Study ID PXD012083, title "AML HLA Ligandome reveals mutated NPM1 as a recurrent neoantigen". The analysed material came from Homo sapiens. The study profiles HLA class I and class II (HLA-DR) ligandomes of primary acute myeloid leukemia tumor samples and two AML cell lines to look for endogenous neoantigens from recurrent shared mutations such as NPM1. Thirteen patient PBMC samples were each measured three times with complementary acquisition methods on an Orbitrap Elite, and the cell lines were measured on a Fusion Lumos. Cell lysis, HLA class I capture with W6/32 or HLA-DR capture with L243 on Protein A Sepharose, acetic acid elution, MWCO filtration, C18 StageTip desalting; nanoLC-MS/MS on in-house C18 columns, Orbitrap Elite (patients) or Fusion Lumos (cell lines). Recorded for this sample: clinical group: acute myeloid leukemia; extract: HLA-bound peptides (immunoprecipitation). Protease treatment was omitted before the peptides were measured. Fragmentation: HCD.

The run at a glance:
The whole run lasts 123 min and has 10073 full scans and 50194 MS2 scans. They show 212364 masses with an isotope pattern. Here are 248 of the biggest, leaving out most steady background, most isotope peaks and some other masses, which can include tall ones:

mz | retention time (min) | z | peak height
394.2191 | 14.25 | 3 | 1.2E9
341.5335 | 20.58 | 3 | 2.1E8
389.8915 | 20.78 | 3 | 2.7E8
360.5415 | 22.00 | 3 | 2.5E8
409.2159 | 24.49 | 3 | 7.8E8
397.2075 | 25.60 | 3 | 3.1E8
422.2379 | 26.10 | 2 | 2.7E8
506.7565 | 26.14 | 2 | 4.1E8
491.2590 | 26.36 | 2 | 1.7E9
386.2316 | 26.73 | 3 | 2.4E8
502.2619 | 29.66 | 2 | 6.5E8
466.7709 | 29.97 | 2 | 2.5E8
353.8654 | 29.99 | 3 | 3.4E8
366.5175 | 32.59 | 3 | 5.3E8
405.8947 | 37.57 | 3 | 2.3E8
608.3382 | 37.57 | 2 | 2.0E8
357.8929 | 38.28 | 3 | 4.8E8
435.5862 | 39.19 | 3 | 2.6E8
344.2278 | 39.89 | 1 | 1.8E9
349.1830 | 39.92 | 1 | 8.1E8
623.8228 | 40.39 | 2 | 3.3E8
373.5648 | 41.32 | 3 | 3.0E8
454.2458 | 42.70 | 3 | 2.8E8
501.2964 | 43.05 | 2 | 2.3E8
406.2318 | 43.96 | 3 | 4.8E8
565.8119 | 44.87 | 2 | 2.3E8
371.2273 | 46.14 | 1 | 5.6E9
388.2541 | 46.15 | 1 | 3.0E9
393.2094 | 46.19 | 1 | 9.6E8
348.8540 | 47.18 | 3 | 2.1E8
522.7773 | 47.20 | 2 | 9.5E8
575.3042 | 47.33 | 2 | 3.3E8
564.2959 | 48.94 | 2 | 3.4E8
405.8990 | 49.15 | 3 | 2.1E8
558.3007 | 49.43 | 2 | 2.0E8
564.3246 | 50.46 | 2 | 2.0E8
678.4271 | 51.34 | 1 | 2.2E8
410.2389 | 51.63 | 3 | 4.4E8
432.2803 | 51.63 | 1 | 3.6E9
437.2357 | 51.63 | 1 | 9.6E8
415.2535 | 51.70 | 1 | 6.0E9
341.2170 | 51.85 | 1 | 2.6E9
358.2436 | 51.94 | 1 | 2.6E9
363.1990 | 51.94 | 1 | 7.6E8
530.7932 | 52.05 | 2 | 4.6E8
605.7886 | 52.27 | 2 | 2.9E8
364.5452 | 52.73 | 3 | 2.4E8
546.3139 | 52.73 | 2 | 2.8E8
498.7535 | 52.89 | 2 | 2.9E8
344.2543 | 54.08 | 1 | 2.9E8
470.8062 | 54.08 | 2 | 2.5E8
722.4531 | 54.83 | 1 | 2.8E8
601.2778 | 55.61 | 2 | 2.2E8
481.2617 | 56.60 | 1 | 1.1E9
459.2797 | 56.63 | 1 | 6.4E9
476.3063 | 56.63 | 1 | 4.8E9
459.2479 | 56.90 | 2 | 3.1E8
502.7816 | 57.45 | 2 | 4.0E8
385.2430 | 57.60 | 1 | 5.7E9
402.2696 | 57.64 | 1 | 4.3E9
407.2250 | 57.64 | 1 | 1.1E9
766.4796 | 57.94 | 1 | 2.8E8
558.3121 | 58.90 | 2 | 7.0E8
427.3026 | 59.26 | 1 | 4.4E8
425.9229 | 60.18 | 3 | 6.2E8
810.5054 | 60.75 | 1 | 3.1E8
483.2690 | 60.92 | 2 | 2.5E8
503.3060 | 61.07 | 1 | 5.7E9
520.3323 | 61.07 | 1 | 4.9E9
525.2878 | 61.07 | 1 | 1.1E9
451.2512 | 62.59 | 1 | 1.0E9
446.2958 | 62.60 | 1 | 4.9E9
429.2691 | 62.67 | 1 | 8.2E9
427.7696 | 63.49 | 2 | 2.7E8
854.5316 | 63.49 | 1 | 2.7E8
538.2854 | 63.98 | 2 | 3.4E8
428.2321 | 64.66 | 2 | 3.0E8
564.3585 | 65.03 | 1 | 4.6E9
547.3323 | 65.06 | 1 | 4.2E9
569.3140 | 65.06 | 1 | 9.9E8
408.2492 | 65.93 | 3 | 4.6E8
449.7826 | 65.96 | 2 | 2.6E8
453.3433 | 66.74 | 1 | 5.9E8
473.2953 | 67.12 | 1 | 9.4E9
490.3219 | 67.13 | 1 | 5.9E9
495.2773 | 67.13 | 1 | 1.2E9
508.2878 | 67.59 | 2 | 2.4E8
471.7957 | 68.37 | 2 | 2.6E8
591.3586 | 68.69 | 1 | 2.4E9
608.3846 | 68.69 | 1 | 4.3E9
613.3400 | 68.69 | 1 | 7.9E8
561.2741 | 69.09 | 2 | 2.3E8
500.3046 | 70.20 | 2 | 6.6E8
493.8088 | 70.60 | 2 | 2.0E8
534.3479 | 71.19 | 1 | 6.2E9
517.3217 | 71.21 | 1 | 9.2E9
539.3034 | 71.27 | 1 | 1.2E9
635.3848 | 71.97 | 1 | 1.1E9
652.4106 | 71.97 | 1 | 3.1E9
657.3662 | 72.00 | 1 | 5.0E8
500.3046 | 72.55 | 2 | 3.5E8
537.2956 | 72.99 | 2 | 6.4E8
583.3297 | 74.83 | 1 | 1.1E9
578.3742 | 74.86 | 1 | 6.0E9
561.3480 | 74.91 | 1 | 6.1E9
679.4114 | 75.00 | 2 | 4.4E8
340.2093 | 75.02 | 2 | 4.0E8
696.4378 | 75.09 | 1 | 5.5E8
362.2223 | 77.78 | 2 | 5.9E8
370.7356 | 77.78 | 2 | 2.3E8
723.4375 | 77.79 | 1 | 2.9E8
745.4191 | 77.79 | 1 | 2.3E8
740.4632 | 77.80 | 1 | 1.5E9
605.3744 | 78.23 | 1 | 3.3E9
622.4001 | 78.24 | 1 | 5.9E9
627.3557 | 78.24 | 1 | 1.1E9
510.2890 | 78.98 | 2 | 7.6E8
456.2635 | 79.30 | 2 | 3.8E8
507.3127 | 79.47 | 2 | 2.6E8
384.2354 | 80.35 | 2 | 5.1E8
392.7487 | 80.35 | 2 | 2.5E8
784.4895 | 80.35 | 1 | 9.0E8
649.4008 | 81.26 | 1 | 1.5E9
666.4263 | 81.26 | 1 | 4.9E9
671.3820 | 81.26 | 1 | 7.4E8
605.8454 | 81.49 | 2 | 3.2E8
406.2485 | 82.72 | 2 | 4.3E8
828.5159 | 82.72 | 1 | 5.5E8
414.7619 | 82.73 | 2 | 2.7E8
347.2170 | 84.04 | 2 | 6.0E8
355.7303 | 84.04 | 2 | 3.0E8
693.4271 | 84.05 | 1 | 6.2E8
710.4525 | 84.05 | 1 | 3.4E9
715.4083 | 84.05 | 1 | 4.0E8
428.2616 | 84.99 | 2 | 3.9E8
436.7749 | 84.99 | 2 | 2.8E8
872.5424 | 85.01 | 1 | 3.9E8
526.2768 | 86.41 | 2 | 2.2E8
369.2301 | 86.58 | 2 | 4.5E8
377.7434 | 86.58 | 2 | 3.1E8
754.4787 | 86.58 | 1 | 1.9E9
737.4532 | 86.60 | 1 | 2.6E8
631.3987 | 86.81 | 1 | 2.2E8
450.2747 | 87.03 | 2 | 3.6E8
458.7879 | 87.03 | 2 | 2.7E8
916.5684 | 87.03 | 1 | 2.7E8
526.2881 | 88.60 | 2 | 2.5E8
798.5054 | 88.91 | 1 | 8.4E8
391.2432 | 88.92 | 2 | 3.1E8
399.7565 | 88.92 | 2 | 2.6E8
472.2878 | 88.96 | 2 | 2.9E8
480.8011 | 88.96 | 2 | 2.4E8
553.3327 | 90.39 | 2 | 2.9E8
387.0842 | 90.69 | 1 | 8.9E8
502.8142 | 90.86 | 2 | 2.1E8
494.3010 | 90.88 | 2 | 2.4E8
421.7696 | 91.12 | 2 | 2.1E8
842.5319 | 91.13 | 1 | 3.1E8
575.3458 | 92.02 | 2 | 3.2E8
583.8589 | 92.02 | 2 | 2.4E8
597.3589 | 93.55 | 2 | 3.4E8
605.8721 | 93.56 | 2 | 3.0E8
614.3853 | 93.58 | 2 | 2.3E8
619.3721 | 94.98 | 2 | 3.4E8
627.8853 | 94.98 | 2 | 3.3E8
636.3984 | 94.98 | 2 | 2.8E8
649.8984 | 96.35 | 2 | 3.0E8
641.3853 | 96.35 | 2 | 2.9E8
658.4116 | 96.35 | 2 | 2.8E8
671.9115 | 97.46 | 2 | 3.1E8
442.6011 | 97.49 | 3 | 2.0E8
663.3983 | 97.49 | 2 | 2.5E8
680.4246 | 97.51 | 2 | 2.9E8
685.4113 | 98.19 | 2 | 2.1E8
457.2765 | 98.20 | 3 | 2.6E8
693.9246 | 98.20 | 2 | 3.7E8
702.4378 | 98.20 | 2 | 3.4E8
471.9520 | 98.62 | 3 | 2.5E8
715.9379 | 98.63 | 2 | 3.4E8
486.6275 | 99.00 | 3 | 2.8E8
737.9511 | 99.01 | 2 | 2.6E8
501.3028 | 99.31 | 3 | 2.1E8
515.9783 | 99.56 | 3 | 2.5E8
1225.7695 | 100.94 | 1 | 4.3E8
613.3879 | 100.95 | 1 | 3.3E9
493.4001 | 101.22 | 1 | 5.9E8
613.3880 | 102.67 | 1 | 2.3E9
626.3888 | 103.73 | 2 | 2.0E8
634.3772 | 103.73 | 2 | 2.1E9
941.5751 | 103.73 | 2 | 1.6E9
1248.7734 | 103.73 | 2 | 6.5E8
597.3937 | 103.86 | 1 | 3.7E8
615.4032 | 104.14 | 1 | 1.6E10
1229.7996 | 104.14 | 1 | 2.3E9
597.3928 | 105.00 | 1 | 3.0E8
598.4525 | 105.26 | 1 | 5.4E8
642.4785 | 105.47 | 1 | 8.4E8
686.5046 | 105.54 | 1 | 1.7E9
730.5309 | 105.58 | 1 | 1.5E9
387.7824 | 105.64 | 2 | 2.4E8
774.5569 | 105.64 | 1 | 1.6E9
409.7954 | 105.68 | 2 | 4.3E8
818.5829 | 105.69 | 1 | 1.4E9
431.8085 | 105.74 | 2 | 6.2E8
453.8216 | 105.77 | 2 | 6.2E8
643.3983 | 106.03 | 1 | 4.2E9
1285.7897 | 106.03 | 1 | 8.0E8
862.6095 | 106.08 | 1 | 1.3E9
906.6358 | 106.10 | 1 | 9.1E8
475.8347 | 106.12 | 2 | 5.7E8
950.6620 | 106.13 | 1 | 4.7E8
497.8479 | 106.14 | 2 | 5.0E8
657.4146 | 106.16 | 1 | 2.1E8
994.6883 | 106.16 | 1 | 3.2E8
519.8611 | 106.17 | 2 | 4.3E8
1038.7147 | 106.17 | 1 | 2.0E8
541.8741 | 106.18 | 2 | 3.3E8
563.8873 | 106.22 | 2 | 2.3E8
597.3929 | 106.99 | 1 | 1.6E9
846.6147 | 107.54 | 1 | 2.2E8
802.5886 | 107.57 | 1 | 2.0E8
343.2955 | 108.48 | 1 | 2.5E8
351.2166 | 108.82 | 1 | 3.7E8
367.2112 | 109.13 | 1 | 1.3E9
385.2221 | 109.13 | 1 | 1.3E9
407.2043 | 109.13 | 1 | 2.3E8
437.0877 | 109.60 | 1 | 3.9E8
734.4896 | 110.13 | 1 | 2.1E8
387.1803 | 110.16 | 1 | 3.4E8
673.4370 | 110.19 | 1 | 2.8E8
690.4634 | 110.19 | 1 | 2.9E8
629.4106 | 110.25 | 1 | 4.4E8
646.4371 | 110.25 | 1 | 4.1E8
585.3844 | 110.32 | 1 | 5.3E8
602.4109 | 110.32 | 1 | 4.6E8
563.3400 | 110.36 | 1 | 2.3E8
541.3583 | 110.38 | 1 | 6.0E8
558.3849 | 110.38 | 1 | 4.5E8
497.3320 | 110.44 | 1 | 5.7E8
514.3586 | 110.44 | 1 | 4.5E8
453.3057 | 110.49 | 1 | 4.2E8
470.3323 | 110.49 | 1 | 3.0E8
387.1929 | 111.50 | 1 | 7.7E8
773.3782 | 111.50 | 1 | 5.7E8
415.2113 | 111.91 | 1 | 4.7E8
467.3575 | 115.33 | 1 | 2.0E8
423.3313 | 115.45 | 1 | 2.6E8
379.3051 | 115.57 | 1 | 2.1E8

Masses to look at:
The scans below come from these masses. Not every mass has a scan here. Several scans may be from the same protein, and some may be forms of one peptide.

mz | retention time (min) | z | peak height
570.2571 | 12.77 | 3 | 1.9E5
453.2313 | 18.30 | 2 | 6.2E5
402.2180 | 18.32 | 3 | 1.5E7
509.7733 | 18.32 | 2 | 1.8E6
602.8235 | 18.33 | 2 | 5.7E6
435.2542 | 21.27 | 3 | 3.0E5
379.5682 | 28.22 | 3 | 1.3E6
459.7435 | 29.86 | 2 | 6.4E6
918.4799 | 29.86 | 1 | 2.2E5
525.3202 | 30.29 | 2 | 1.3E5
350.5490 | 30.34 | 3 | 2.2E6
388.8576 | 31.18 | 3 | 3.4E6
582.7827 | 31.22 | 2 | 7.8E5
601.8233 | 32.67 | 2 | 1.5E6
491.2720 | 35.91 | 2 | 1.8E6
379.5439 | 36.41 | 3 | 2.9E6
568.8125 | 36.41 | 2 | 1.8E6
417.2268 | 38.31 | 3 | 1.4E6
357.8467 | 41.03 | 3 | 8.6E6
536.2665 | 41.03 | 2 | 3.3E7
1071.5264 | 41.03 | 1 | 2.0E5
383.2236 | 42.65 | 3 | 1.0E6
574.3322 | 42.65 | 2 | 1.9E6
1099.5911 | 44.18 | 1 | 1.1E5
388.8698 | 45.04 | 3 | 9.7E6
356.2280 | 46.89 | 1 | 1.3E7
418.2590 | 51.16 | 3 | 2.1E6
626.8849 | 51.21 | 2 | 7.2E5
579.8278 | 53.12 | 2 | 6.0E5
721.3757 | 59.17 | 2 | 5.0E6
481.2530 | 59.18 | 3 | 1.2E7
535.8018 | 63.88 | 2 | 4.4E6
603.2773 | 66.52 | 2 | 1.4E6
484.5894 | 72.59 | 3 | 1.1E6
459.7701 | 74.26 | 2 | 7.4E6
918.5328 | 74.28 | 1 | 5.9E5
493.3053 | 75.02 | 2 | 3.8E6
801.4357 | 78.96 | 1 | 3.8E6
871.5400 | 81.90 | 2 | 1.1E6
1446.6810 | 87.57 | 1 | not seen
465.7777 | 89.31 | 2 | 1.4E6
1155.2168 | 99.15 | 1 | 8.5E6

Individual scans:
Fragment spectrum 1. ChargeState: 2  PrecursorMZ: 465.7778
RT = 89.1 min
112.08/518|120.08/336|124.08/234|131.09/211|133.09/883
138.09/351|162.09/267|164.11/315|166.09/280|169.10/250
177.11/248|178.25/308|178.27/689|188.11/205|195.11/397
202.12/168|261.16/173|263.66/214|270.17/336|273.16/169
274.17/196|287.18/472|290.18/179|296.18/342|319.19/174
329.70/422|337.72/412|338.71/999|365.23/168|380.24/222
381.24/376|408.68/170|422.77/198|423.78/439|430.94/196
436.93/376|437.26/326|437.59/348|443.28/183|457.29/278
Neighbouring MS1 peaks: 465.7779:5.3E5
ID: unassigned

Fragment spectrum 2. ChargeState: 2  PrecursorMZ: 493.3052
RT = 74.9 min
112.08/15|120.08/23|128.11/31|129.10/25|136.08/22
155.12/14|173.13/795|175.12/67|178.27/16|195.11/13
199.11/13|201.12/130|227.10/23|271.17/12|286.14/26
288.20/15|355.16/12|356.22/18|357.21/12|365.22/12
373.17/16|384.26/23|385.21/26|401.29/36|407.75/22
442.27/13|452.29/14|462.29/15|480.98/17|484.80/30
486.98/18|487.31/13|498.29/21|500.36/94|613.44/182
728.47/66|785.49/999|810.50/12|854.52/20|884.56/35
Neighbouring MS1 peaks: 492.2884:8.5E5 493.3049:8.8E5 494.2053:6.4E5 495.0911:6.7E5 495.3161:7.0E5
ID: TVGDIVLLR (0.99)
From: Small ribosomal subunit protein uS17m (MRPS17, Q9Y2R5)
Fragment annotation: 173.13 a2 | 175.12 y1 | 201.12 b2 | 286.14 internal GDI | 288.20 y2 | 355.16 b4-H2O | 373.17 b4 | 384.26 y3-NH3 | 385.21 internal VGDI | 401.29 y3 | 500.36 y4 | 613.44 y5 | 728.47 y6 | 785.49 y7 | 884.56 y8

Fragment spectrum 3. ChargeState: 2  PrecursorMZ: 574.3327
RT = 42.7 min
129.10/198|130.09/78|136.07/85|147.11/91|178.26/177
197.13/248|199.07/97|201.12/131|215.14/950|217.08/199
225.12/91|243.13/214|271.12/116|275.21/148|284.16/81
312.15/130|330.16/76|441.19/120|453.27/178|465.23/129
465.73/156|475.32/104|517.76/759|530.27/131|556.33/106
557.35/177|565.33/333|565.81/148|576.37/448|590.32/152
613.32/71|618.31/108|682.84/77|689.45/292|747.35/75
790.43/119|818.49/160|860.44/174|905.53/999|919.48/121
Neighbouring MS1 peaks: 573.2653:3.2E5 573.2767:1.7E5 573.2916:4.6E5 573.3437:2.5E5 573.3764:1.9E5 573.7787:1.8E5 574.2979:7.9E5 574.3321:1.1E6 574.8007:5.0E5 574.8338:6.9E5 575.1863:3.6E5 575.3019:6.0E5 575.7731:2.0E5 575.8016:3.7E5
ID: EISEITSIKK (0.99)
From: Histone acetyltransferase KAT5 (KAT5, Q92993)
Fragment annotation: 129.10 y1-H2O | 130.09 y1-NH3 | 147.11 y1 | 199.07 internal SE-H2O | 201.12 internal IS | 215.14 a2 | 217.08 internal SE | 225.12 b2-H2O | 243.13 b2 | 275.21 y2 | 312.15 b3-H2O | 330.16 b3 | 441.19 b4-H2O | 453.27 y8++ | 475.32 y4 | 565.81 precursor-NH3++ | 576.37 y5 | 689.45 y6 | 818.49 y7 | 905.53 y8

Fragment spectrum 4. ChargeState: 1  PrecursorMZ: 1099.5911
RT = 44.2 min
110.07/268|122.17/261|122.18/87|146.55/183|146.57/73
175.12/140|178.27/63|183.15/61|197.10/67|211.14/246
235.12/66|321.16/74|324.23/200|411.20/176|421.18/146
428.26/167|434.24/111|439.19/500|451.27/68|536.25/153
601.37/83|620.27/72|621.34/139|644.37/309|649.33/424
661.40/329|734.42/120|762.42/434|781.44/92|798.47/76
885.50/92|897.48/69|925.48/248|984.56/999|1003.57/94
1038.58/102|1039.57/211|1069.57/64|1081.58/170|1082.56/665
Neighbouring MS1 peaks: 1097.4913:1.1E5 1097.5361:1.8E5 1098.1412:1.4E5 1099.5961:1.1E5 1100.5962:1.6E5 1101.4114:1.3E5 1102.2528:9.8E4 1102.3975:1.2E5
ID: DVSHPIIYR (0.99)
From: Protein fem-1 homolog B (FEM1B, Q9UK73)
Fragment annotation: 110.07 imm H | 175.12 y1 | 183.15 internal PI-CO | 211.14 internal PI | 235.12 internal HP | 324.23 internal PII | 411.20 a4 | 421.18 b4-H2O | 439.19 b4 | 451.27 y3 | 536.25 b5 | 621.34 a6 | 644.37 y5-NH3 | 649.33 b6 | 661.40 y5 | 734.42 a7 | 762.42 b7 | 781.44 y6-NH3 | 798.47 y6 | 885.50 y7 | 897.48 a8 | 925.48 b8 | 984.56 y8 | 1081.58 precursor-H2O | 1082.56 precursor-NH3

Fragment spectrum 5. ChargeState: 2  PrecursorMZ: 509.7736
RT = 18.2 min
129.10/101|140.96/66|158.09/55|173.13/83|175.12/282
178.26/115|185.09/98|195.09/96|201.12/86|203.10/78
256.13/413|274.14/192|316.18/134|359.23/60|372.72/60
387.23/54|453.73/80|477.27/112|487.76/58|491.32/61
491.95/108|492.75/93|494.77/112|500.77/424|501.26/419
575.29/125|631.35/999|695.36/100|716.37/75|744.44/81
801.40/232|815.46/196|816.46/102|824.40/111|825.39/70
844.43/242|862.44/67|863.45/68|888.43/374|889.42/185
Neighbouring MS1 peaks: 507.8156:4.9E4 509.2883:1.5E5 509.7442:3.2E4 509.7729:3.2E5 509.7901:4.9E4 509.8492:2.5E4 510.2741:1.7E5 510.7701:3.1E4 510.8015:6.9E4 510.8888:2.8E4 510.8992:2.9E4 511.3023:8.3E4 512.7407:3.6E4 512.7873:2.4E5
ID: ISSRNTGQR (0.98)
From: Small ribosomal subunit protein uS2B (RPSA2, A0A8I5KQE6) (or a close relative)
Fragment annotation: 158.09 y1-NH3 | 173.13 a2 | 175.12 y1 | 201.12 b2 | 500.77 precursor-H2O++ | 501.26 precursor-NH3++ | 575.29 y5 | 716.37 b7 | 801.40 y7-NH3 | 844.43 b8 | 888.43 y8-NH3

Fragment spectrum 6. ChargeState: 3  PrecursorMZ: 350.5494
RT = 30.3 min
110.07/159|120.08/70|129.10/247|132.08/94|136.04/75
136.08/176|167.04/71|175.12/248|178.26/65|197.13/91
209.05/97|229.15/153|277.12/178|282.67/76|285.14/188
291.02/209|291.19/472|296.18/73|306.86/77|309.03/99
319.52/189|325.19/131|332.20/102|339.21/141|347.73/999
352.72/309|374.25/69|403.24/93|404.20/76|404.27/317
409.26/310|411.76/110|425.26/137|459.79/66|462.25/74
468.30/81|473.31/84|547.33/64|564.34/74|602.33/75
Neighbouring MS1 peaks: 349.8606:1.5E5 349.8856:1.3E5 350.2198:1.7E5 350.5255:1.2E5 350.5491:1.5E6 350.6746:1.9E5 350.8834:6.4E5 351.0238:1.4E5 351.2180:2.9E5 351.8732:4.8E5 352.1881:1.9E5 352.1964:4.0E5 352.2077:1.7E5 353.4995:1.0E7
ID: NQILRHRL (0.99)
From: Mediator of RNA polymerase II transcription subunit 14 (MED14, O60244)
Fragment annotation: 110.07 imm H | 282.67 y4-NH3++ | 291.19 y4++ | 339.21 y5-NH3++ | 347.73 y5++ | 404.27 y6++ | 425.26 y3 | 459.79 y7-NH3++ | 468.30 y7++ | 564.34 y4-NH3

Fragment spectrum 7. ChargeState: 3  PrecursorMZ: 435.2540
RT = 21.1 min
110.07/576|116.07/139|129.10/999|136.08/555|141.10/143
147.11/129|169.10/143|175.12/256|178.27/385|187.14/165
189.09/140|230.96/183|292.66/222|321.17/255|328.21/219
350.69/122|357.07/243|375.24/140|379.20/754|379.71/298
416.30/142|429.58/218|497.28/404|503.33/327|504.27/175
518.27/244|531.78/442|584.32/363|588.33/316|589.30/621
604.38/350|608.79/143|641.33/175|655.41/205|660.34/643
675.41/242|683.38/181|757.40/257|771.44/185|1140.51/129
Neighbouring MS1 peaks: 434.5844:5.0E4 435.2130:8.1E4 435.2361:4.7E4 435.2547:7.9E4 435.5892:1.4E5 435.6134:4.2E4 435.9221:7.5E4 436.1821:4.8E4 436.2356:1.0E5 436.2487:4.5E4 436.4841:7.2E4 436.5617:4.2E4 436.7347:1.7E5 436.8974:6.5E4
ID: KLHSYATSIRK (0.99)
From: Isocitrate dehydrogenase [NAD] subunit gamma, mitochondrial (IDH3G, P51553)
Fragment annotation: 110.07 imm H | 129.10 y1-H2O | 136.08 imm Y | 147.11 y1 | 350.69 b6++ | 416.30 y3 | 429.58 precursor-NH3+++ | 503.33 y4 | 531.78 y9++ | 588.33 y10++ | 604.38 y5 | 675.41 y6

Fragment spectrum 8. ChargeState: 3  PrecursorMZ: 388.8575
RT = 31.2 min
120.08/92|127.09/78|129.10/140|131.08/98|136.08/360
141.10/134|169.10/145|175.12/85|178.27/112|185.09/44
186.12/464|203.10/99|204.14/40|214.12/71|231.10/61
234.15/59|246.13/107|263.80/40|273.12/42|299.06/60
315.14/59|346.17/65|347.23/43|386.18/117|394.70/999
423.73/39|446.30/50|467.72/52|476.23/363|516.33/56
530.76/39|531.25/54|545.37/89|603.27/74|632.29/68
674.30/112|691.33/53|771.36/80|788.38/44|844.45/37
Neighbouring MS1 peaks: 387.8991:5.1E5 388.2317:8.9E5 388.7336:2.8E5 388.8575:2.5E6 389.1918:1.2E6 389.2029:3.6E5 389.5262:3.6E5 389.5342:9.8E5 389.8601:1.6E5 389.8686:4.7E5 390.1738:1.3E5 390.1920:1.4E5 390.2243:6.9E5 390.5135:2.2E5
ID: NVYPAECRGR (0.99)
From: DNA-directed RNA polymerase I subunit RPA2 (POLR1B, Q9H9Y6)
Fragment annotation: 136.08 imm Y | 141.10 internal PA-CO | 169.10 internal PA | 175.12 y1 | 186.12 a2 | 214.12 b2 | 246.13 y4++ | 346.17 y6++ | 386.18 y7-NH3++ | 394.70 y7++ | 467.72 y8-NH3++ | 476.23 y8++ | 603.27 y5-NH3 | 691.33 y6 | 771.36 y7-NH3 | 788.38 y7

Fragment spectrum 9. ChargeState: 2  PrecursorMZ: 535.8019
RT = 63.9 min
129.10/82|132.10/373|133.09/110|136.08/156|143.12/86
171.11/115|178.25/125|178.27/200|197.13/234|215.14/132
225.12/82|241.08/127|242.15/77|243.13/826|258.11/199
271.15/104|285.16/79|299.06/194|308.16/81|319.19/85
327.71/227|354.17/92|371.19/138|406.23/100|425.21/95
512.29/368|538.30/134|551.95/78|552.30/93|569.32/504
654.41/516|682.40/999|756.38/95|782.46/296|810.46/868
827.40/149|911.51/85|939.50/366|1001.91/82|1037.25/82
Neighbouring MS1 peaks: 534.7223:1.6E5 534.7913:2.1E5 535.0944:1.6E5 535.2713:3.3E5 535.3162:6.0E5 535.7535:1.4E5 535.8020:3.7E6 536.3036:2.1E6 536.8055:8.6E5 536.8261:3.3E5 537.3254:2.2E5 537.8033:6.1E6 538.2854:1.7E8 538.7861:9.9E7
ID: NRLQGLQEL (0.80); else NLRNALQEL (0.15)
From: F-box/LRR-repeat protein 19 (FBXL19, Q6PCT2), if the peptide is right
Fragment annotation under the best match: 132.10 y1 | 143.12 internal GL-CO | 171.11 internal GL | 242.15 internal LQ | 243.13 y2-H2O | 258.11 internal QE | 271.15 b2 | 285.16 b5++ | 371.19 y3-H2O | 512.29 b4 | 552.30 b5-NH3 | 569.32 b5 | 654.41 a6 | 682.40 b6 | 782.46 a7 | 810.46 b7 | 911.51 a8 | 939.50 b8

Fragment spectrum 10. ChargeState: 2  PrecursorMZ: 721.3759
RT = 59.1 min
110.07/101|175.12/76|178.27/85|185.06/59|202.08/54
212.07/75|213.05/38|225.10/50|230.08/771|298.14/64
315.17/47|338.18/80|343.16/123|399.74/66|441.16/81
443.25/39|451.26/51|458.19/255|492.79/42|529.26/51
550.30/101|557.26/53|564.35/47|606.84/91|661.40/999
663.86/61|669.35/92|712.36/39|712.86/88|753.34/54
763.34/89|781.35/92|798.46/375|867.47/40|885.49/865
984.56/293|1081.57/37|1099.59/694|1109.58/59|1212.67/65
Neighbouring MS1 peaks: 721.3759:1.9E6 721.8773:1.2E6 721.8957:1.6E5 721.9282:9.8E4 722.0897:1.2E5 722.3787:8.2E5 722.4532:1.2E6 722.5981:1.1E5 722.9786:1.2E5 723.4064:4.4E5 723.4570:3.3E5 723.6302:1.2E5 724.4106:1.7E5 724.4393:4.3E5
Relative to scan 4, the neutral mass is about 342.15 Da heavier. Recurring here: scan 4's y1, y3, y5, y6, y7 and y8. Shifted by that mass: that scan's b4 to 781.35 (b7 here).
ID: DNIDVSHPIIYR (0.99)
From: Protein fem-1 homolog B (FEM1B, Q9UK73)
Fragment annotation: 110.07 imm H | 175.12 y1 | 202.08 a2 | 212.07 b2-H2O | 213.05 b2-NH3 | 225.10 internal SH | 230.08 b2 | 315.17 a3 | 338.18 y2 | 343.16 b3 | 399.74 y6++ | 441.16 b4-NH3 | 443.25 y7++ | 451.26 y3 | 458.19 b4 | 492.79 y8++ | 550.30 y9++ | 557.26 b5 | 564.35 y4 | 606.84 y10++ | 661.40 y5 | 663.86 y11++ | 712.86 precursor-NH3++ | 763.34 b7-H2O | 781.35 b7 | 798.46 y6 | 885.49 y7 | 984.56 y8 | 1081.57 y9-H2O | 1099.59 y9 | 1212.67 y10

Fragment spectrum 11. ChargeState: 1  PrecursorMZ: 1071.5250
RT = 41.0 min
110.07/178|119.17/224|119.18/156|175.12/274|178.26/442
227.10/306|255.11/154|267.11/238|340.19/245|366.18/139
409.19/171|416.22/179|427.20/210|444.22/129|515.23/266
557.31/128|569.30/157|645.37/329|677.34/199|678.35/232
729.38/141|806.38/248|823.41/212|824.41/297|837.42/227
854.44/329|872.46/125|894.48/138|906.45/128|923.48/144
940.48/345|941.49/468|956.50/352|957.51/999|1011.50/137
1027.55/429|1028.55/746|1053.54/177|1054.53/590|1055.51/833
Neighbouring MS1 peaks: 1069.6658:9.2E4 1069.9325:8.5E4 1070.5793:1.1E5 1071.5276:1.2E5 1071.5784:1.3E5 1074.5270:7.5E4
ID: DRTAIHEVM (0.98)
From: DNA replication licensing factor MCM3 (MCM3, P25205) (or a close relative)
Fragment annotation: 110.07 imm H | 427.20 b4-NH3 | 444.22 b4 | 515.23 y4 | 557.31 b5 | 677.34 b6-NH3 | 806.38 b7-NH3 | 823.41 b7 | 956.50 y8

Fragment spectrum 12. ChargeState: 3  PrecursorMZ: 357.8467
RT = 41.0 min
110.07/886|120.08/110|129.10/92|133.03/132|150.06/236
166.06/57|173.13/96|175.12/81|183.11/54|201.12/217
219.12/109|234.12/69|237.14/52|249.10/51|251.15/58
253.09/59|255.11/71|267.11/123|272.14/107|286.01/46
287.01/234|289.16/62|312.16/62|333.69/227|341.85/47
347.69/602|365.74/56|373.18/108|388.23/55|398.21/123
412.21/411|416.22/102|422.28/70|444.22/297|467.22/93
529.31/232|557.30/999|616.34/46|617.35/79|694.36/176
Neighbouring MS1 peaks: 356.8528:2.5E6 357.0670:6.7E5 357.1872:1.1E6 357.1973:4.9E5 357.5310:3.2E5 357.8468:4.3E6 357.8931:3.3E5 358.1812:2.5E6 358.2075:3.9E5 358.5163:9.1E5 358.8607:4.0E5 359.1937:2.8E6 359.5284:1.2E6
ID: DRTAIHEVM (0.99)
From: DNA replication licensing factor MCM3 (MCM3, P25205) (or a close relative)
Fragment annotation: 110.07 imm H | 150.06 y1 | 249.10 internal HE-H2O | 251.15 internal IH | 255.11 b2-NH3 | 267.11 internal HE | 272.14 b2 | 347.69 b6++ | 373.18 b3 | 412.21 b7++ | 416.22 a4 | 444.22 b4 | 529.31 a5 | 557.30 b5 | 694.36 b6

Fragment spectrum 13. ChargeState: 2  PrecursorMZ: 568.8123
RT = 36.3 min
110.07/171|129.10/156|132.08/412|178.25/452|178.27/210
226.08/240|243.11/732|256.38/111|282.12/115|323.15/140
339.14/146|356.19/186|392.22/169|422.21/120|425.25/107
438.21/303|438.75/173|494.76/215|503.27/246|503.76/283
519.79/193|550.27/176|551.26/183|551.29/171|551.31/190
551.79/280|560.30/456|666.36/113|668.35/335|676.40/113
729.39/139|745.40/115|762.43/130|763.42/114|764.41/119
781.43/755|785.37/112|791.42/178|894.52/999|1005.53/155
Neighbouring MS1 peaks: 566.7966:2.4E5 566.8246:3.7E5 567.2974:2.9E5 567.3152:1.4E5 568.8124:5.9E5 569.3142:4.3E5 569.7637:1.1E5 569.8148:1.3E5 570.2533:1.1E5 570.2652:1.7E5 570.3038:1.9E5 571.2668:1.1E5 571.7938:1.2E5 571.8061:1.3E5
ID: NQIIRHNEL (0.99)
From: Shieldin complex subunit 3 (SHLD3, Q6ZNX1)
Fragment annotation: 110.07 imm H | 226.08 b2-NH3 | 243.11 b2 | 356.19 b3 | 438.75 b7++ | 494.76 b8-NH3++ | 503.27 b8++ | 560.30 precursor-NH3++ | 668.35 y5 | 745.40 b6-NH3 | 762.43 b6 | 763.42 y6-H2O | 764.41 y6-NH3 | 781.43 y6 | 894.52 y7 | 1005.53 b8

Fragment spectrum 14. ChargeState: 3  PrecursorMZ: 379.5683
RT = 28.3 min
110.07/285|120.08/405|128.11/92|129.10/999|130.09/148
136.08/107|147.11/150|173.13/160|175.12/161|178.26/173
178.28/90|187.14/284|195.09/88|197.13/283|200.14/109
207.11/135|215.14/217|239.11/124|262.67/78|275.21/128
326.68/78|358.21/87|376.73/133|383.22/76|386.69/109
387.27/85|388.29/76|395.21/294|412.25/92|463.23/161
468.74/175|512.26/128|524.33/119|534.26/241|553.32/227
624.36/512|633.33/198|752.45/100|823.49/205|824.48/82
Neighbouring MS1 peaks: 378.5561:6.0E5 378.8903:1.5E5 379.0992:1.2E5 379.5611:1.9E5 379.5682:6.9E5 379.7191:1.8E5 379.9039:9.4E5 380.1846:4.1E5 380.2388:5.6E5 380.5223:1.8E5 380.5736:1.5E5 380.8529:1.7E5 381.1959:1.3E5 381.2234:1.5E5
ID: VTIAKAGIHAR (0.99)
From: DNA replication licensing factor MCM3 (MCM3, P25205)
Fragment annotation: 110.07 imm H | 173.13 a2 | 175.12 y1 | 376.73 y7++ | 383.22 y3 | 412.25 y8++ | 553.32 y5 | 624.36 y6 | 752.45 y7 | 823.49 y8

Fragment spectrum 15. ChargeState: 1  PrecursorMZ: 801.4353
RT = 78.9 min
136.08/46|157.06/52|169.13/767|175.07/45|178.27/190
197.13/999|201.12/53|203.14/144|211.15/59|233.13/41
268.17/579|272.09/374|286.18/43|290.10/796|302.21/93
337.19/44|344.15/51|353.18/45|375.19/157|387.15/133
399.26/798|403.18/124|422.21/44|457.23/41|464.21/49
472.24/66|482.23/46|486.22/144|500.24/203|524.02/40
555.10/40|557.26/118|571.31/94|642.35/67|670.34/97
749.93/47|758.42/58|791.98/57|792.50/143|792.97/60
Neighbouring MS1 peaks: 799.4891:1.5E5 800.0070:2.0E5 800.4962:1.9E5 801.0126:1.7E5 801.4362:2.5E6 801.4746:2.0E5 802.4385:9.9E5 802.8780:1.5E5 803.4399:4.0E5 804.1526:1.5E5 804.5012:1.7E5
ID: SSDLPVAL (0.99)
From: CDK-activating kinase assembly factor MAT1 (MNAT1, P51948)
Fragment annotation: 175.07 b2 | 203.14 y2 | 268.17 internal PVA | 290.10 b3 | 302.21 y3 | 375.19 a4 | 399.26 y4 | 403.18 b4 | 472.24 a5 | 482.23 b5-H2O | 500.24 b5 | 642.35 a7 | 670.34 b7

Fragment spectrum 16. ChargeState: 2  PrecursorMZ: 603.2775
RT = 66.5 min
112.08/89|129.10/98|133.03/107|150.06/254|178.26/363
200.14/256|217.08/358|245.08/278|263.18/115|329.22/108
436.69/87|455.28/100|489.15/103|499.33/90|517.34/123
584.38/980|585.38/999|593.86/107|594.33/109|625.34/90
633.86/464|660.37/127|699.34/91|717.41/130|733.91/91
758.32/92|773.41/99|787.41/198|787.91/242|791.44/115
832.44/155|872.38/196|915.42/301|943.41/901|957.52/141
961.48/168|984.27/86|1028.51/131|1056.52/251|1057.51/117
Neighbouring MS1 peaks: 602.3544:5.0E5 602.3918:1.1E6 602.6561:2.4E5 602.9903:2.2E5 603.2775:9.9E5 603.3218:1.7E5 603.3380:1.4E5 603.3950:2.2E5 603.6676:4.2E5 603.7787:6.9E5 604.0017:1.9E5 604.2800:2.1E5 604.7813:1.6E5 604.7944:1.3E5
ID: DEEDIRNAIM (0.99)
From: Isocitrate dehydrogenase [NAD] subunit gamma, mitochondrial (IDH3G, P51553)
Fragment annotation: 150.06 y1 | 217.08 a2 | 245.08 b2 | 436.69 b7++ | 455.28 internal IRNA | 489.15 b4 | 717.41 y6 | 832.44 y7 | 872.38 b7 | 915.42 a8 | 943.41 b8 | 961.48 y8

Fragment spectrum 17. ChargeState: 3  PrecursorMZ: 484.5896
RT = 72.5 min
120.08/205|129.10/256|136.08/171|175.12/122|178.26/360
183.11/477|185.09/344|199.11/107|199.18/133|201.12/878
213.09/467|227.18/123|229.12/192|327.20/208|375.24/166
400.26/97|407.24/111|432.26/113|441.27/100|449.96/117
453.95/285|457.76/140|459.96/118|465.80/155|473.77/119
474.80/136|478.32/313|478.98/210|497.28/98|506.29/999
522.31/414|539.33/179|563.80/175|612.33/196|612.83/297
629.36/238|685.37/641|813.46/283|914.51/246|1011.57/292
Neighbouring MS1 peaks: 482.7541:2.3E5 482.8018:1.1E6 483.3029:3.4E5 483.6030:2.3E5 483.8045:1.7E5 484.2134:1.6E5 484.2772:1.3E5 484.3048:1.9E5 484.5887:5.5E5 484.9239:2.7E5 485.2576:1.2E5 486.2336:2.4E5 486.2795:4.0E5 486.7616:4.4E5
ID: EVPDPTKYFVTR (0.99)
From: Lysine-specific histone demethylase 2 (KDM1B, Q8NB78)
Fragment annotation: 120.08 imm F | 136.08 imm Y | 175.12 y1 | 185.09 internal PD-CO | 199.11 internal PT | 201.12 a2 | 213.09 internal PD | 229.12 b2 | 327.20 internal PTK | 375.24 y3 | 407.24 y6++ | 457.76 y7++ | 497.28 y8-H2O++ | 506.29 y8++ | 522.31 y4 | 563.80 y9++ | 612.33 y10++ | 685.37 y5 | 813.46 y6 | 914.51 y7 | 1011.57 y8

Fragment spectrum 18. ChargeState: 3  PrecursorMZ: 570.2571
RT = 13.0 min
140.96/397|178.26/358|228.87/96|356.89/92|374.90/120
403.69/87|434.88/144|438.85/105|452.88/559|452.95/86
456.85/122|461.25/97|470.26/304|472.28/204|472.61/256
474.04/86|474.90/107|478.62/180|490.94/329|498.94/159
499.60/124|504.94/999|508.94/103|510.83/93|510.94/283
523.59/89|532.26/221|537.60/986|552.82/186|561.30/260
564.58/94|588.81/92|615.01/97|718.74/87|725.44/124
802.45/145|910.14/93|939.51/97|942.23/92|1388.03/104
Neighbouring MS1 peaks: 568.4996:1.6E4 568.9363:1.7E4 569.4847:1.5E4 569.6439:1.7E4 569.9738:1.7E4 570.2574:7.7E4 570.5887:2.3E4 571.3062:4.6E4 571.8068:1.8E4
ID: no confident match

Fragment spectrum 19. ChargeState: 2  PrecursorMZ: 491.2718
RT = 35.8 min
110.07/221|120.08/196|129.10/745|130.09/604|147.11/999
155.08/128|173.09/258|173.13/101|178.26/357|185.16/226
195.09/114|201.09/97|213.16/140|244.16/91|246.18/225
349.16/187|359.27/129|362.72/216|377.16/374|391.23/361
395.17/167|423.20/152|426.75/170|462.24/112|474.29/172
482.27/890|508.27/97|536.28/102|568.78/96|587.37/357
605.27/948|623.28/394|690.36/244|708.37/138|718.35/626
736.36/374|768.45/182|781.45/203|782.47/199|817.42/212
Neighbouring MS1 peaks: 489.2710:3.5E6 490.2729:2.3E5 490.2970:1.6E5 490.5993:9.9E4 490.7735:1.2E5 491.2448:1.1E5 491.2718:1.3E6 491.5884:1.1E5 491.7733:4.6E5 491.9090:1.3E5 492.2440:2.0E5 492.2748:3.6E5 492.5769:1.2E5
ID: EAGHIDIVK (0.99)
From: Protein fem-1 homolog B (FEM1B, Q9UK73)
Fragment annotation: 110.07 imm H | 129.10 y1-H2O | 130.09 y1-NH3 | 147.11 y1 | 173.09 a2 | 185.16 internal IV-CO | 195.09 internal GH | 201.09 b2 | 213.16 internal IV | 246.18 y2 | 359.27 y3 | 362.72 y6++ | 377.16 b4-H2O | 391.23 y7++ | 395.17 b4 | 423.20 internal GHID | 426.75 y8++ | 474.29 y4 | 482.27 precursor-H2O++ | 587.37 y5 | 605.27 b6-H2O | 623.28 b6 | 718.35 b7-H2O | 736.36 b7 | 781.45 y7 | 817.42 b8-H2O

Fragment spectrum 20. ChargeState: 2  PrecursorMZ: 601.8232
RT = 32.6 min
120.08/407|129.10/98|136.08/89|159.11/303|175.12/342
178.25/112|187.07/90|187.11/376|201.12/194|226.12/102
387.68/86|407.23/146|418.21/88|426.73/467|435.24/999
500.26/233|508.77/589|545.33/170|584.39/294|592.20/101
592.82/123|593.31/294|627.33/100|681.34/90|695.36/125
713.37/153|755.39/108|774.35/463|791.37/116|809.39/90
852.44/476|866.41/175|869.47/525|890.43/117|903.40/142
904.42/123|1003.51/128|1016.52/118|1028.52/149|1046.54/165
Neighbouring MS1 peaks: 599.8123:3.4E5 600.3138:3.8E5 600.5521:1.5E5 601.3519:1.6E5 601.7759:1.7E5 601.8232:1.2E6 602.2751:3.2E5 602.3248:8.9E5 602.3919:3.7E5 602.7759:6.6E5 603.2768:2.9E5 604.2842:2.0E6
ID: SVFPQNGAARR (0.90)
From: Histone acetyltransferase KAT5 (KAT5, Q92993)
Fragment annotation: 120.08 imm F | 159.11 a2 | 175.12 y1 | 187.11 b2 | 226.12 internal PQ | 426.73 y8-NH3++ | 435.24 y8++ | 500.26 y9-NH3++ | 508.77 y9++ | 592.82 precursor-H2O++ | 593.31 precursor-NH3++ | 627.33 y6-NH3 | 755.39 y7-NH3 | 852.44 y8-NH3 | 869.47 y8 | 1028.52 b10

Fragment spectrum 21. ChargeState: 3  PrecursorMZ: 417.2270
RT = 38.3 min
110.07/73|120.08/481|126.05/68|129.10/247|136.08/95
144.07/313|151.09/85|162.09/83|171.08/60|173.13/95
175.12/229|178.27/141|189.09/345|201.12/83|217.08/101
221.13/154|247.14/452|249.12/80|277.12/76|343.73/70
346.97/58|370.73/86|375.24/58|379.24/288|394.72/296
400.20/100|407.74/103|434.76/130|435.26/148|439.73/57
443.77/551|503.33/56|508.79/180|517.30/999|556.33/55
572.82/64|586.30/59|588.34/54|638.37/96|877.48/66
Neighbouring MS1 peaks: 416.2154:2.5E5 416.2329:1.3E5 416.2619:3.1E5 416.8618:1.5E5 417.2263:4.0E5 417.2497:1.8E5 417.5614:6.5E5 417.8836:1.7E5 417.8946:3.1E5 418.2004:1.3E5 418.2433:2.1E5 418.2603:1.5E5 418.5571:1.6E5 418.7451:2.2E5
ID: DTFEALKRNR (0.99)
From: RNA-binding protein 12 (RBM12, Q9NTZ6)
Fragment annotation: 120.08 imm F | 175.12 y1 | 189.09 a2 | 217.08 b2 | 221.13 internal TF-CO | 249.12 internal TF | 277.12 internal FE | 343.73 y5++ | 370.73 y6-NH3++ | 379.24 y6++ | 434.76 y7-H2O++ | 435.26 y7-NH3++ | 443.77 y7++ | 508.79 y8-NH3++ | 517.30 y8++ | 556.33 y4-NH3

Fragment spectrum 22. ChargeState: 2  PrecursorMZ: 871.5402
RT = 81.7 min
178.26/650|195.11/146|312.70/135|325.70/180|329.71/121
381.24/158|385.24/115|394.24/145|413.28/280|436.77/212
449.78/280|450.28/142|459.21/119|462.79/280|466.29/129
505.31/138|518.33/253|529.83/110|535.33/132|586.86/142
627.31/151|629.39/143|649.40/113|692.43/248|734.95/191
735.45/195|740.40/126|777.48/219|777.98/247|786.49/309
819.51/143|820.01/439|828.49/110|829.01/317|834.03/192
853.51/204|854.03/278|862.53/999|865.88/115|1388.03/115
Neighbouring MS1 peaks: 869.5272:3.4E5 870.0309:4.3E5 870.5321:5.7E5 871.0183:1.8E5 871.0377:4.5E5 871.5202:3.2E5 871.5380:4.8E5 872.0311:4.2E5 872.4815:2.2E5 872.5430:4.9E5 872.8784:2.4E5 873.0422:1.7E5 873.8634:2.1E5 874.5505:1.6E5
ID: unidentified

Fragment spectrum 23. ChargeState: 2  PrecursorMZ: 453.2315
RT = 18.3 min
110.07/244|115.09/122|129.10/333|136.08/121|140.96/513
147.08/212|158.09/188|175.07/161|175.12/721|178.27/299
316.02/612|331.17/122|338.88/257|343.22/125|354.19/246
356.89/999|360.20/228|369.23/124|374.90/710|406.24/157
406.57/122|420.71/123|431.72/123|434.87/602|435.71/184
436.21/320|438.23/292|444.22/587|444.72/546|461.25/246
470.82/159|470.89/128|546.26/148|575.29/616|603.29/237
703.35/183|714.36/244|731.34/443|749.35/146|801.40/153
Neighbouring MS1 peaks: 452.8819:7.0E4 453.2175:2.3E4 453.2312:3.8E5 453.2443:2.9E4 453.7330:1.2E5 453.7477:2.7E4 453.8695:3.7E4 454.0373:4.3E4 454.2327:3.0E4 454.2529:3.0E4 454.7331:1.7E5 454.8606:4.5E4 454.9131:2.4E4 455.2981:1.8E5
Compared with scan 5, this peptide measures about 113.08 Da lighter. Recurring here: scan 5's y1 and y5. Moved by the same mass: scan 5's b7 to 603.29 (b6 here), b8 to 731.34 (b7 here).
ID: SSRNTGQR (0.99)
From: Small ribosomal subunit protein uS2B (RPSA2, A0A8I5KQE6) (or a close relative)
Fragment annotation: 147.08 a2 | 158.09 y1-NH3 | 175.07 b2 | 175.12 y1 | 331.17 b3 | 360.20 y3 | 444.22 precursor-H2O++ | 444.72 precursor-NH3++ | 461.25 y4 | 546.26 b5 | 575.29 y5 | 603.29 b6 | 703.35 a7 | 714.36 y6-NH3 | 731.34 b7 | 801.40 y7-NH3

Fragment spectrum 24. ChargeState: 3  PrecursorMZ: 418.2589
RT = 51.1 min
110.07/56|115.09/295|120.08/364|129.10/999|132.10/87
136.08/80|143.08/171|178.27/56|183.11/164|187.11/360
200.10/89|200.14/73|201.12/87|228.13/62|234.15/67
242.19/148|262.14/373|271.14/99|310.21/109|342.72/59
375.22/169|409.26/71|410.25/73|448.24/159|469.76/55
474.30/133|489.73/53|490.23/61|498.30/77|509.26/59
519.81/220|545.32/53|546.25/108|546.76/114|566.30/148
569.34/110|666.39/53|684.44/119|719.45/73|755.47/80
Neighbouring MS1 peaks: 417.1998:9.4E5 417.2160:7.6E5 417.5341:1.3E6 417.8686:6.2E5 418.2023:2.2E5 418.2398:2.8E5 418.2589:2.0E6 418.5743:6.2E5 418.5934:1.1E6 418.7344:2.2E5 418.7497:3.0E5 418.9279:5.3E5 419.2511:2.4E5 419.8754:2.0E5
ID: AAQVKAPLVLKD (0.99)
From: Parkinson disease protein 7 (PARK7, Q99497)
Fragment annotation: 115.09 a2 | 143.08 b2 | 262.14 y2 | 271.14 b3 | 310.21 internal PLV | 342.72 y6++ | 375.22 y3 | 474.30 y4 | 498.30 b5 | 569.34 b6 | 666.39 b7 | 684.44 y6 | 755.47 y7

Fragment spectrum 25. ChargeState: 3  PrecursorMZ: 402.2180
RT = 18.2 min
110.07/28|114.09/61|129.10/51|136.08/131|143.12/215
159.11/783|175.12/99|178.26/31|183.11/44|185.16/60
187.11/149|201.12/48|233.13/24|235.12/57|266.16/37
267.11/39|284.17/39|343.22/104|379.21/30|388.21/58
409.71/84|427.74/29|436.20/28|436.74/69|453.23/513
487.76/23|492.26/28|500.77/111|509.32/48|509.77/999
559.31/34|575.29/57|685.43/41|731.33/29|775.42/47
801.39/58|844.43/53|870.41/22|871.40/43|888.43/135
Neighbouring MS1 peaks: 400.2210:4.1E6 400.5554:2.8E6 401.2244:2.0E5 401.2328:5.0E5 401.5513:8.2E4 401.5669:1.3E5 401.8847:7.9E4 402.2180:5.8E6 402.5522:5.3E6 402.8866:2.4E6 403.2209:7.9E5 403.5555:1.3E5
ID: SVISSRNTGQR (0.99)
From: Small ribosomal subunit protein uS2B (RPSA2, A0A8I5KQE6) (or a close relative)
Fragment annotation: 159.11 a2 | 175.12 y1 | 183.11 internal IS-H2O | 187.11 b2 | 201.12 internal IS | 409.71 y7++ | 453.23 y8++ | 500.77 y9-H2O++ | 509.77 y9++ | 559.31 y10++ | 575.29 y5 | 801.39 y7-NH3 | 888.43 y8-NH3

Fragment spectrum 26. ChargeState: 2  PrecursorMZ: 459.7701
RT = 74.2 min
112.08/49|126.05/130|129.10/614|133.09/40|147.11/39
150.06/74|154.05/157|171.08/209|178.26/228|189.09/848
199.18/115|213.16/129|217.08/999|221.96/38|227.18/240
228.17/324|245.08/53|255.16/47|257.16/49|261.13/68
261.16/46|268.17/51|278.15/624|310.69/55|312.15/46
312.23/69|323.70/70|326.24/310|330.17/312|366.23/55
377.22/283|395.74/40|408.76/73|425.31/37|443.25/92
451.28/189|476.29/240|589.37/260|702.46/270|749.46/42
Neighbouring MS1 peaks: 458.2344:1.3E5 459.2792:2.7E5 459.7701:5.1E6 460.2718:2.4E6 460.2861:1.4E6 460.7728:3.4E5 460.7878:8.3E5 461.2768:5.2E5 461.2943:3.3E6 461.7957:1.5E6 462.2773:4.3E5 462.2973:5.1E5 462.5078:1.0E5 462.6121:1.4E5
ID: SELLVVKM (0.99)
From: Obscurin-like protein 1 (OBSL1, O75147)
Fragment annotation: 150.06 y1 | 189.09 a2 | 199.18 internal LL-CO | 213.16 internal LV | 217.08 b2 | 227.18 internal LL | 228.17 internal VK | 261.13 y2-NH3 | 278.15 y2 | 312.15 b3-H2O | 312.23 internal LVV | 326.24 internal LLV | 330.17 b3 | 377.22 y3 | 425.31 internal LLVV | 443.25 b4 | 476.29 y4 | 589.37 y5 | 702.46 y6

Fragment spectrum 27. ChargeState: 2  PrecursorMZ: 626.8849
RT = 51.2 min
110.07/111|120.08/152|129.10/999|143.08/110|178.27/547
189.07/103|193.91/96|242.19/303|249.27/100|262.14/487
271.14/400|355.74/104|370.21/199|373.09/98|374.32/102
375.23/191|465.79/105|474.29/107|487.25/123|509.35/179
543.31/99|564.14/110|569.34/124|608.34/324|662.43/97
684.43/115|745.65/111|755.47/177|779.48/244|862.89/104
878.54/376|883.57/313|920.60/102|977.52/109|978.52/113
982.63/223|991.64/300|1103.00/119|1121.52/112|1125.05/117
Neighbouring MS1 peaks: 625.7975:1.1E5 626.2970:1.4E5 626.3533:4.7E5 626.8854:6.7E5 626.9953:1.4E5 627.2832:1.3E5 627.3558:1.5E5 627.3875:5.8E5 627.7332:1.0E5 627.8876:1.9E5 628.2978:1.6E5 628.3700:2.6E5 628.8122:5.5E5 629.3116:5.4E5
Same neutral mass as scan 24, at another charge and at about the same time. Recurring here: scan 24's b2, b3, b6, y2, y3, y4, y6 and y7.
ID: AAQVKAPLVLKD (0.99)
From: Parkinson disease protein 7 (PARK7, Q99497)
Fragment annotation: 143.08 b2 | 242.19 internal LK | 262.14 y2 | 271.14 b3 | 370.21 b4 | 375.23 y3 | 474.29 y4 | 569.34 b6 | 684.43 y6 | 755.47 y7 | 779.48 b8 | 878.54 b9 | 883.57 y8 | 982.63 y9 | 991.64 b10

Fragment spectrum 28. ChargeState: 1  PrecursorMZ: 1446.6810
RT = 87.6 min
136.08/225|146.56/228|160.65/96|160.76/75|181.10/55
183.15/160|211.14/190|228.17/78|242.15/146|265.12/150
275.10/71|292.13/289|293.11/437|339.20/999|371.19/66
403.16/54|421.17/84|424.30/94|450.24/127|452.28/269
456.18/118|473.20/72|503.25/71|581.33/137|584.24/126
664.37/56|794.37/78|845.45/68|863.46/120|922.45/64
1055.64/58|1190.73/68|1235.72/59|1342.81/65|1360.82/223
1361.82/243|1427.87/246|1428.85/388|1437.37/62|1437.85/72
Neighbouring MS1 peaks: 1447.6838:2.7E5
ID: YEYQPLQIETY (0.99)
From: CDK-activating kinase assembly factor MAT1 (MNAT1, P51948)
Fragment annotation: 136.08 imm Y | 265.12 a2 | 293.11 b2 | 339.20 internal QPL | 371.19 internal QIE | 403.16 internal EYQ-H2O | 421.17 internal EYQ | 456.18 b3 | 581.33 internal PLQIE | 584.24 b4 | 794.37 b6 | 845.45 y7-H2O | 863.46 y7 | 922.45 b7

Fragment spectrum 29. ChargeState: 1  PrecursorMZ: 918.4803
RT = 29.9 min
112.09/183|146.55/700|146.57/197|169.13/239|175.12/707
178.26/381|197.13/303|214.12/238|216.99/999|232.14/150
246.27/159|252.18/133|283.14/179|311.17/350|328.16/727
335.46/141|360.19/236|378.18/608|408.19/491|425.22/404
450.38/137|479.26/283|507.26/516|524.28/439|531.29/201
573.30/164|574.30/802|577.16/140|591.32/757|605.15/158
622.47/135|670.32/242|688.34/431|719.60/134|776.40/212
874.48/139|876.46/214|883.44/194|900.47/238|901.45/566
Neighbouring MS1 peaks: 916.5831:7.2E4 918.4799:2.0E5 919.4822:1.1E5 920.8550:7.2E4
ID: AAANPVYGR (0.99)
From: DNA replication licensing factor MCM3 (MCM3, P25205)
Fragment annotation: 112.09 imm R-NH3 | 169.13 internal PV-CO | 175.12 y1 | 197.13 internal PV | 214.12 b3 | 232.14 y2 | 283.14 internal ANP | 311.17 internal NPV | 328.16 b4 | 360.19 internal PVY | 408.19 b5-NH3 | 425.22 b5 | 507.26 b6-NH3 | 524.28 b6 | 574.30 y5-NH3 | 591.32 y5 | 670.32 b7-NH3 | 688.34 y6-NH3 | 776.40 y7 | 900.47 precursor-H2O | 901.45 precursor-NH3

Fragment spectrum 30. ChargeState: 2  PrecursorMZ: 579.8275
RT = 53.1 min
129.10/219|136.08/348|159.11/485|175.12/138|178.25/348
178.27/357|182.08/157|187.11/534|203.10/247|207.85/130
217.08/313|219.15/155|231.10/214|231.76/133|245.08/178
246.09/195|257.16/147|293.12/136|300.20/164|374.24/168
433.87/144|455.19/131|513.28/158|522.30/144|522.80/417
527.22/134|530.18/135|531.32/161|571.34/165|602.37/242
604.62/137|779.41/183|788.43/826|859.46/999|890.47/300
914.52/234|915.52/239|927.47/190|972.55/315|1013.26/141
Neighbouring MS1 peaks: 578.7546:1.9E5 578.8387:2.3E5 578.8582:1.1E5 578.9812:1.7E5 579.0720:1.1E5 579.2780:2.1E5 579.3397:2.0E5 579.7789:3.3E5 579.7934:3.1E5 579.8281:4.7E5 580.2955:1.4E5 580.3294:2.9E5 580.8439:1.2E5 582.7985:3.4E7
ID: SVIAGEAVASVR (0.98)
From: Lysine-specific histone demethylase 2 (KDM1B, Q8NB78)
Fragment annotation: 159.11 a2 | 175.12 y1 | 187.11 b2 | 257.16 y2-NH3 | 300.20 b3 | 531.32 y5 | 602.37 y6 | 788.43 y8 | 859.46 y9 | 972.55 y10

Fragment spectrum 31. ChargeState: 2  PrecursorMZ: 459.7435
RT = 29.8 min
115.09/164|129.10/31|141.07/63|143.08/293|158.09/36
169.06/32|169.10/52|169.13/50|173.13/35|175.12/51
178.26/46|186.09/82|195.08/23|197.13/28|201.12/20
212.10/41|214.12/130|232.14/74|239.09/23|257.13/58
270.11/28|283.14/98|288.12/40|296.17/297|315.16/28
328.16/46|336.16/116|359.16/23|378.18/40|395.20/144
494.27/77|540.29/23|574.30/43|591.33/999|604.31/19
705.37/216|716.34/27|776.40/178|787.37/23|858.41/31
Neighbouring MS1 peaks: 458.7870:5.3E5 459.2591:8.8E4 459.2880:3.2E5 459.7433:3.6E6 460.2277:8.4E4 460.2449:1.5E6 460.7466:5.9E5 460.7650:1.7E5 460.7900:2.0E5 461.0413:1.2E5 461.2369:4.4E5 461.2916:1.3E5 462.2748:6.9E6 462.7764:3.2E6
Same neutral mass as scan 29, in a different charge state and at about the same time. Recurring here: scan 29's b3, b4, y1, y2, y5 and y7.
ID: AAANPVYGR (0.99)
From: DNA replication licensing factor MCM3 (MCM3, P25205)
Fragment annotation: 115.09 a2 | 143.08 b2 | 158.09 y1-NH3 | 169.13 internal PV-CO | 175.12 y1 | 186.09 internal AN | 197.13 internal PV | 212.10 internal NP | 214.12 b3 | 232.14 y2 | 257.13 internal AAN | 283.14 internal ANP | 296.17 y5++ | 328.16 b4 | 378.18 y3-NH3 | 395.20 y3 | 494.27 y4 | 574.30 y5-NH3 | 591.33 y5 | 705.37 y6 | 776.40 y7

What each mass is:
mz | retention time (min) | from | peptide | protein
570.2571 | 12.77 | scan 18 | unknown | -
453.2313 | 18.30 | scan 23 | SSRNTGQR | RPSA2 (or a close relative)
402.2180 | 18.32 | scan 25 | SVISSRNTGQR | RPSA2 (or a close relative)
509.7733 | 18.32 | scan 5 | ISSRNTGQR | RPSA2 (or a close relative)
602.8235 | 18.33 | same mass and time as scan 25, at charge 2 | SVISSRNTGQR | RPSA2 (or a close relative)
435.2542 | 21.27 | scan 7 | KLHSYATSIRK | IDH3G
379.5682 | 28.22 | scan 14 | VTIAKAGIHAR | MCM3
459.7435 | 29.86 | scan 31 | AAANPVYGR | MCM3
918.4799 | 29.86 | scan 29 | AAANPVYGR | MCM3
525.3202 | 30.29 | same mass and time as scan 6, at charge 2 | NQILRHRL | MED14
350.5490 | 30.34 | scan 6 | NQILRHRL | MED14
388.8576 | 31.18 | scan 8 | NVYPAECRGR | POLR1B
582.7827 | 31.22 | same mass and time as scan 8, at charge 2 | NVYPAECRGR | POLR1B
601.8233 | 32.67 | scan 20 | SVFPQNGAARR | KAT5
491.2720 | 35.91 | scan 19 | EAGHIDIVK | FEM1B
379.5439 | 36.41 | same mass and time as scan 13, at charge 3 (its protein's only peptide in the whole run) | NQIIRHNEL | SHLD3 (rests on one peptide)
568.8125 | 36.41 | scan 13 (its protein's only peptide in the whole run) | NQIIRHNEL | SHLD3 (rests on one peptide)
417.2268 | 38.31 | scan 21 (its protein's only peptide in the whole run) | DTFEALKRNR | RBM12 (rests on one peptide)
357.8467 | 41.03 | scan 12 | DRTAIHEVM | MCM3 (or a close relative)
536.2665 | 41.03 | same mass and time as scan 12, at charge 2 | DRTAIHEVM | MCM3 (or a close relative)
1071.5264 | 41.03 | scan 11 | DRTAIHEVM | MCM3 (or a close relative)
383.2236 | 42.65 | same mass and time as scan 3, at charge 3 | EISEITSIKK | KAT5
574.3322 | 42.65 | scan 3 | EISEITSIKK | KAT5
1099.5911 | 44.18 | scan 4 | DVSHPIIYR | FEM1B
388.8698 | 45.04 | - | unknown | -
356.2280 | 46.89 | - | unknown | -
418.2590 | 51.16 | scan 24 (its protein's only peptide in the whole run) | AAQVKAPLVLKD | PARK7 (rests on one peptide)
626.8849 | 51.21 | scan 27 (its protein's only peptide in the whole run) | AAQVKAPLVLKD | PARK7 (rests on one peptide)
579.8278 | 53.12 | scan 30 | SVIAGEAVASVR | KDM1B
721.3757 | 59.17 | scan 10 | DNIDVSHPIIYR | FEM1B
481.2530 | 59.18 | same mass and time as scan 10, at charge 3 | DNIDVSHPIIYR | FEM1B
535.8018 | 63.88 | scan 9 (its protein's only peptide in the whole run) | NRLQGLQEL (uncertain) | FBXL19, if the peptide is right (rests on one peptide)
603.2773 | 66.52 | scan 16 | DEEDIRNAIM | IDH3G
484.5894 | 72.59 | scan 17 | EVPDPTKYFVTR | KDM1B
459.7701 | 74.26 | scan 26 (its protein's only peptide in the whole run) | SELLVVKM | OBSL1 (rests on one peptide)
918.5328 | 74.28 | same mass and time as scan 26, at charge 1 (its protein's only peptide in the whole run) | SELLVVKM | OBSL1 (rests on one peptide)
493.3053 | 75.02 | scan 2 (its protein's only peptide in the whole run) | TVGDIVLLR | MRPS17 (rests on one peptide)
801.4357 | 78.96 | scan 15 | SSDLPVAL | MNAT1
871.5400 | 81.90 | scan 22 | unknown | -
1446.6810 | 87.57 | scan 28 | YEYQPLQIETY | MNAT1
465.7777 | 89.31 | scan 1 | unknown | -
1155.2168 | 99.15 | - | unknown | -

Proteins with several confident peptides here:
- Scans 3 and 20: 2 peptides of Histone acetyltransferase KAT5 (KAT5, Q92993). These scans cover residues 168-178 and 443-452 of its 513 residues.
- Scans 4, 10 and 19: 3 peptides of Protein fem-1 homolog B (FEM1B, Q9UK73). These scans cover residues 196-204 and 339-350 of its 627 residues.
- Scans 5, 23 and 25: 3 peptides of Small ribosomal subunit protein uS2B (RPSA2, A0A8I5KQE6). These scans cover residues 75-85 of its 295 residues. Each could also come from a close relative.
- Scans 7 and 16: 2 peptides of Isocitrate dehydrogenase [NAD] subunit gamma, mitochondrial (IDH3G, P51553). These scans cover residues 96-105 and 340-350 of its 393 residues.
- Scans 11, 12, 14, 29 and 31: 3 peptides of DNA replication licensing factor MCM3 (MCM3, P25205). These scans cover residues 418-426, 431-441 and 450-458 of its 808 residues. 1 of the peptides could also come from a close relative.
- Scans 15 and 28: 2 peptides of CDK-activating kinase assembly factor MAT1 (MNAT1, P51948). These scans cover residues 189-196 and 246-256 of its 309 residues.
- Scans 17 and 30: 2 peptides of Lysine-specific histone demethylase 2 (KDM1B, Q8NB78). These scans cover residues 711-722 and 745-756 of its 822 residues.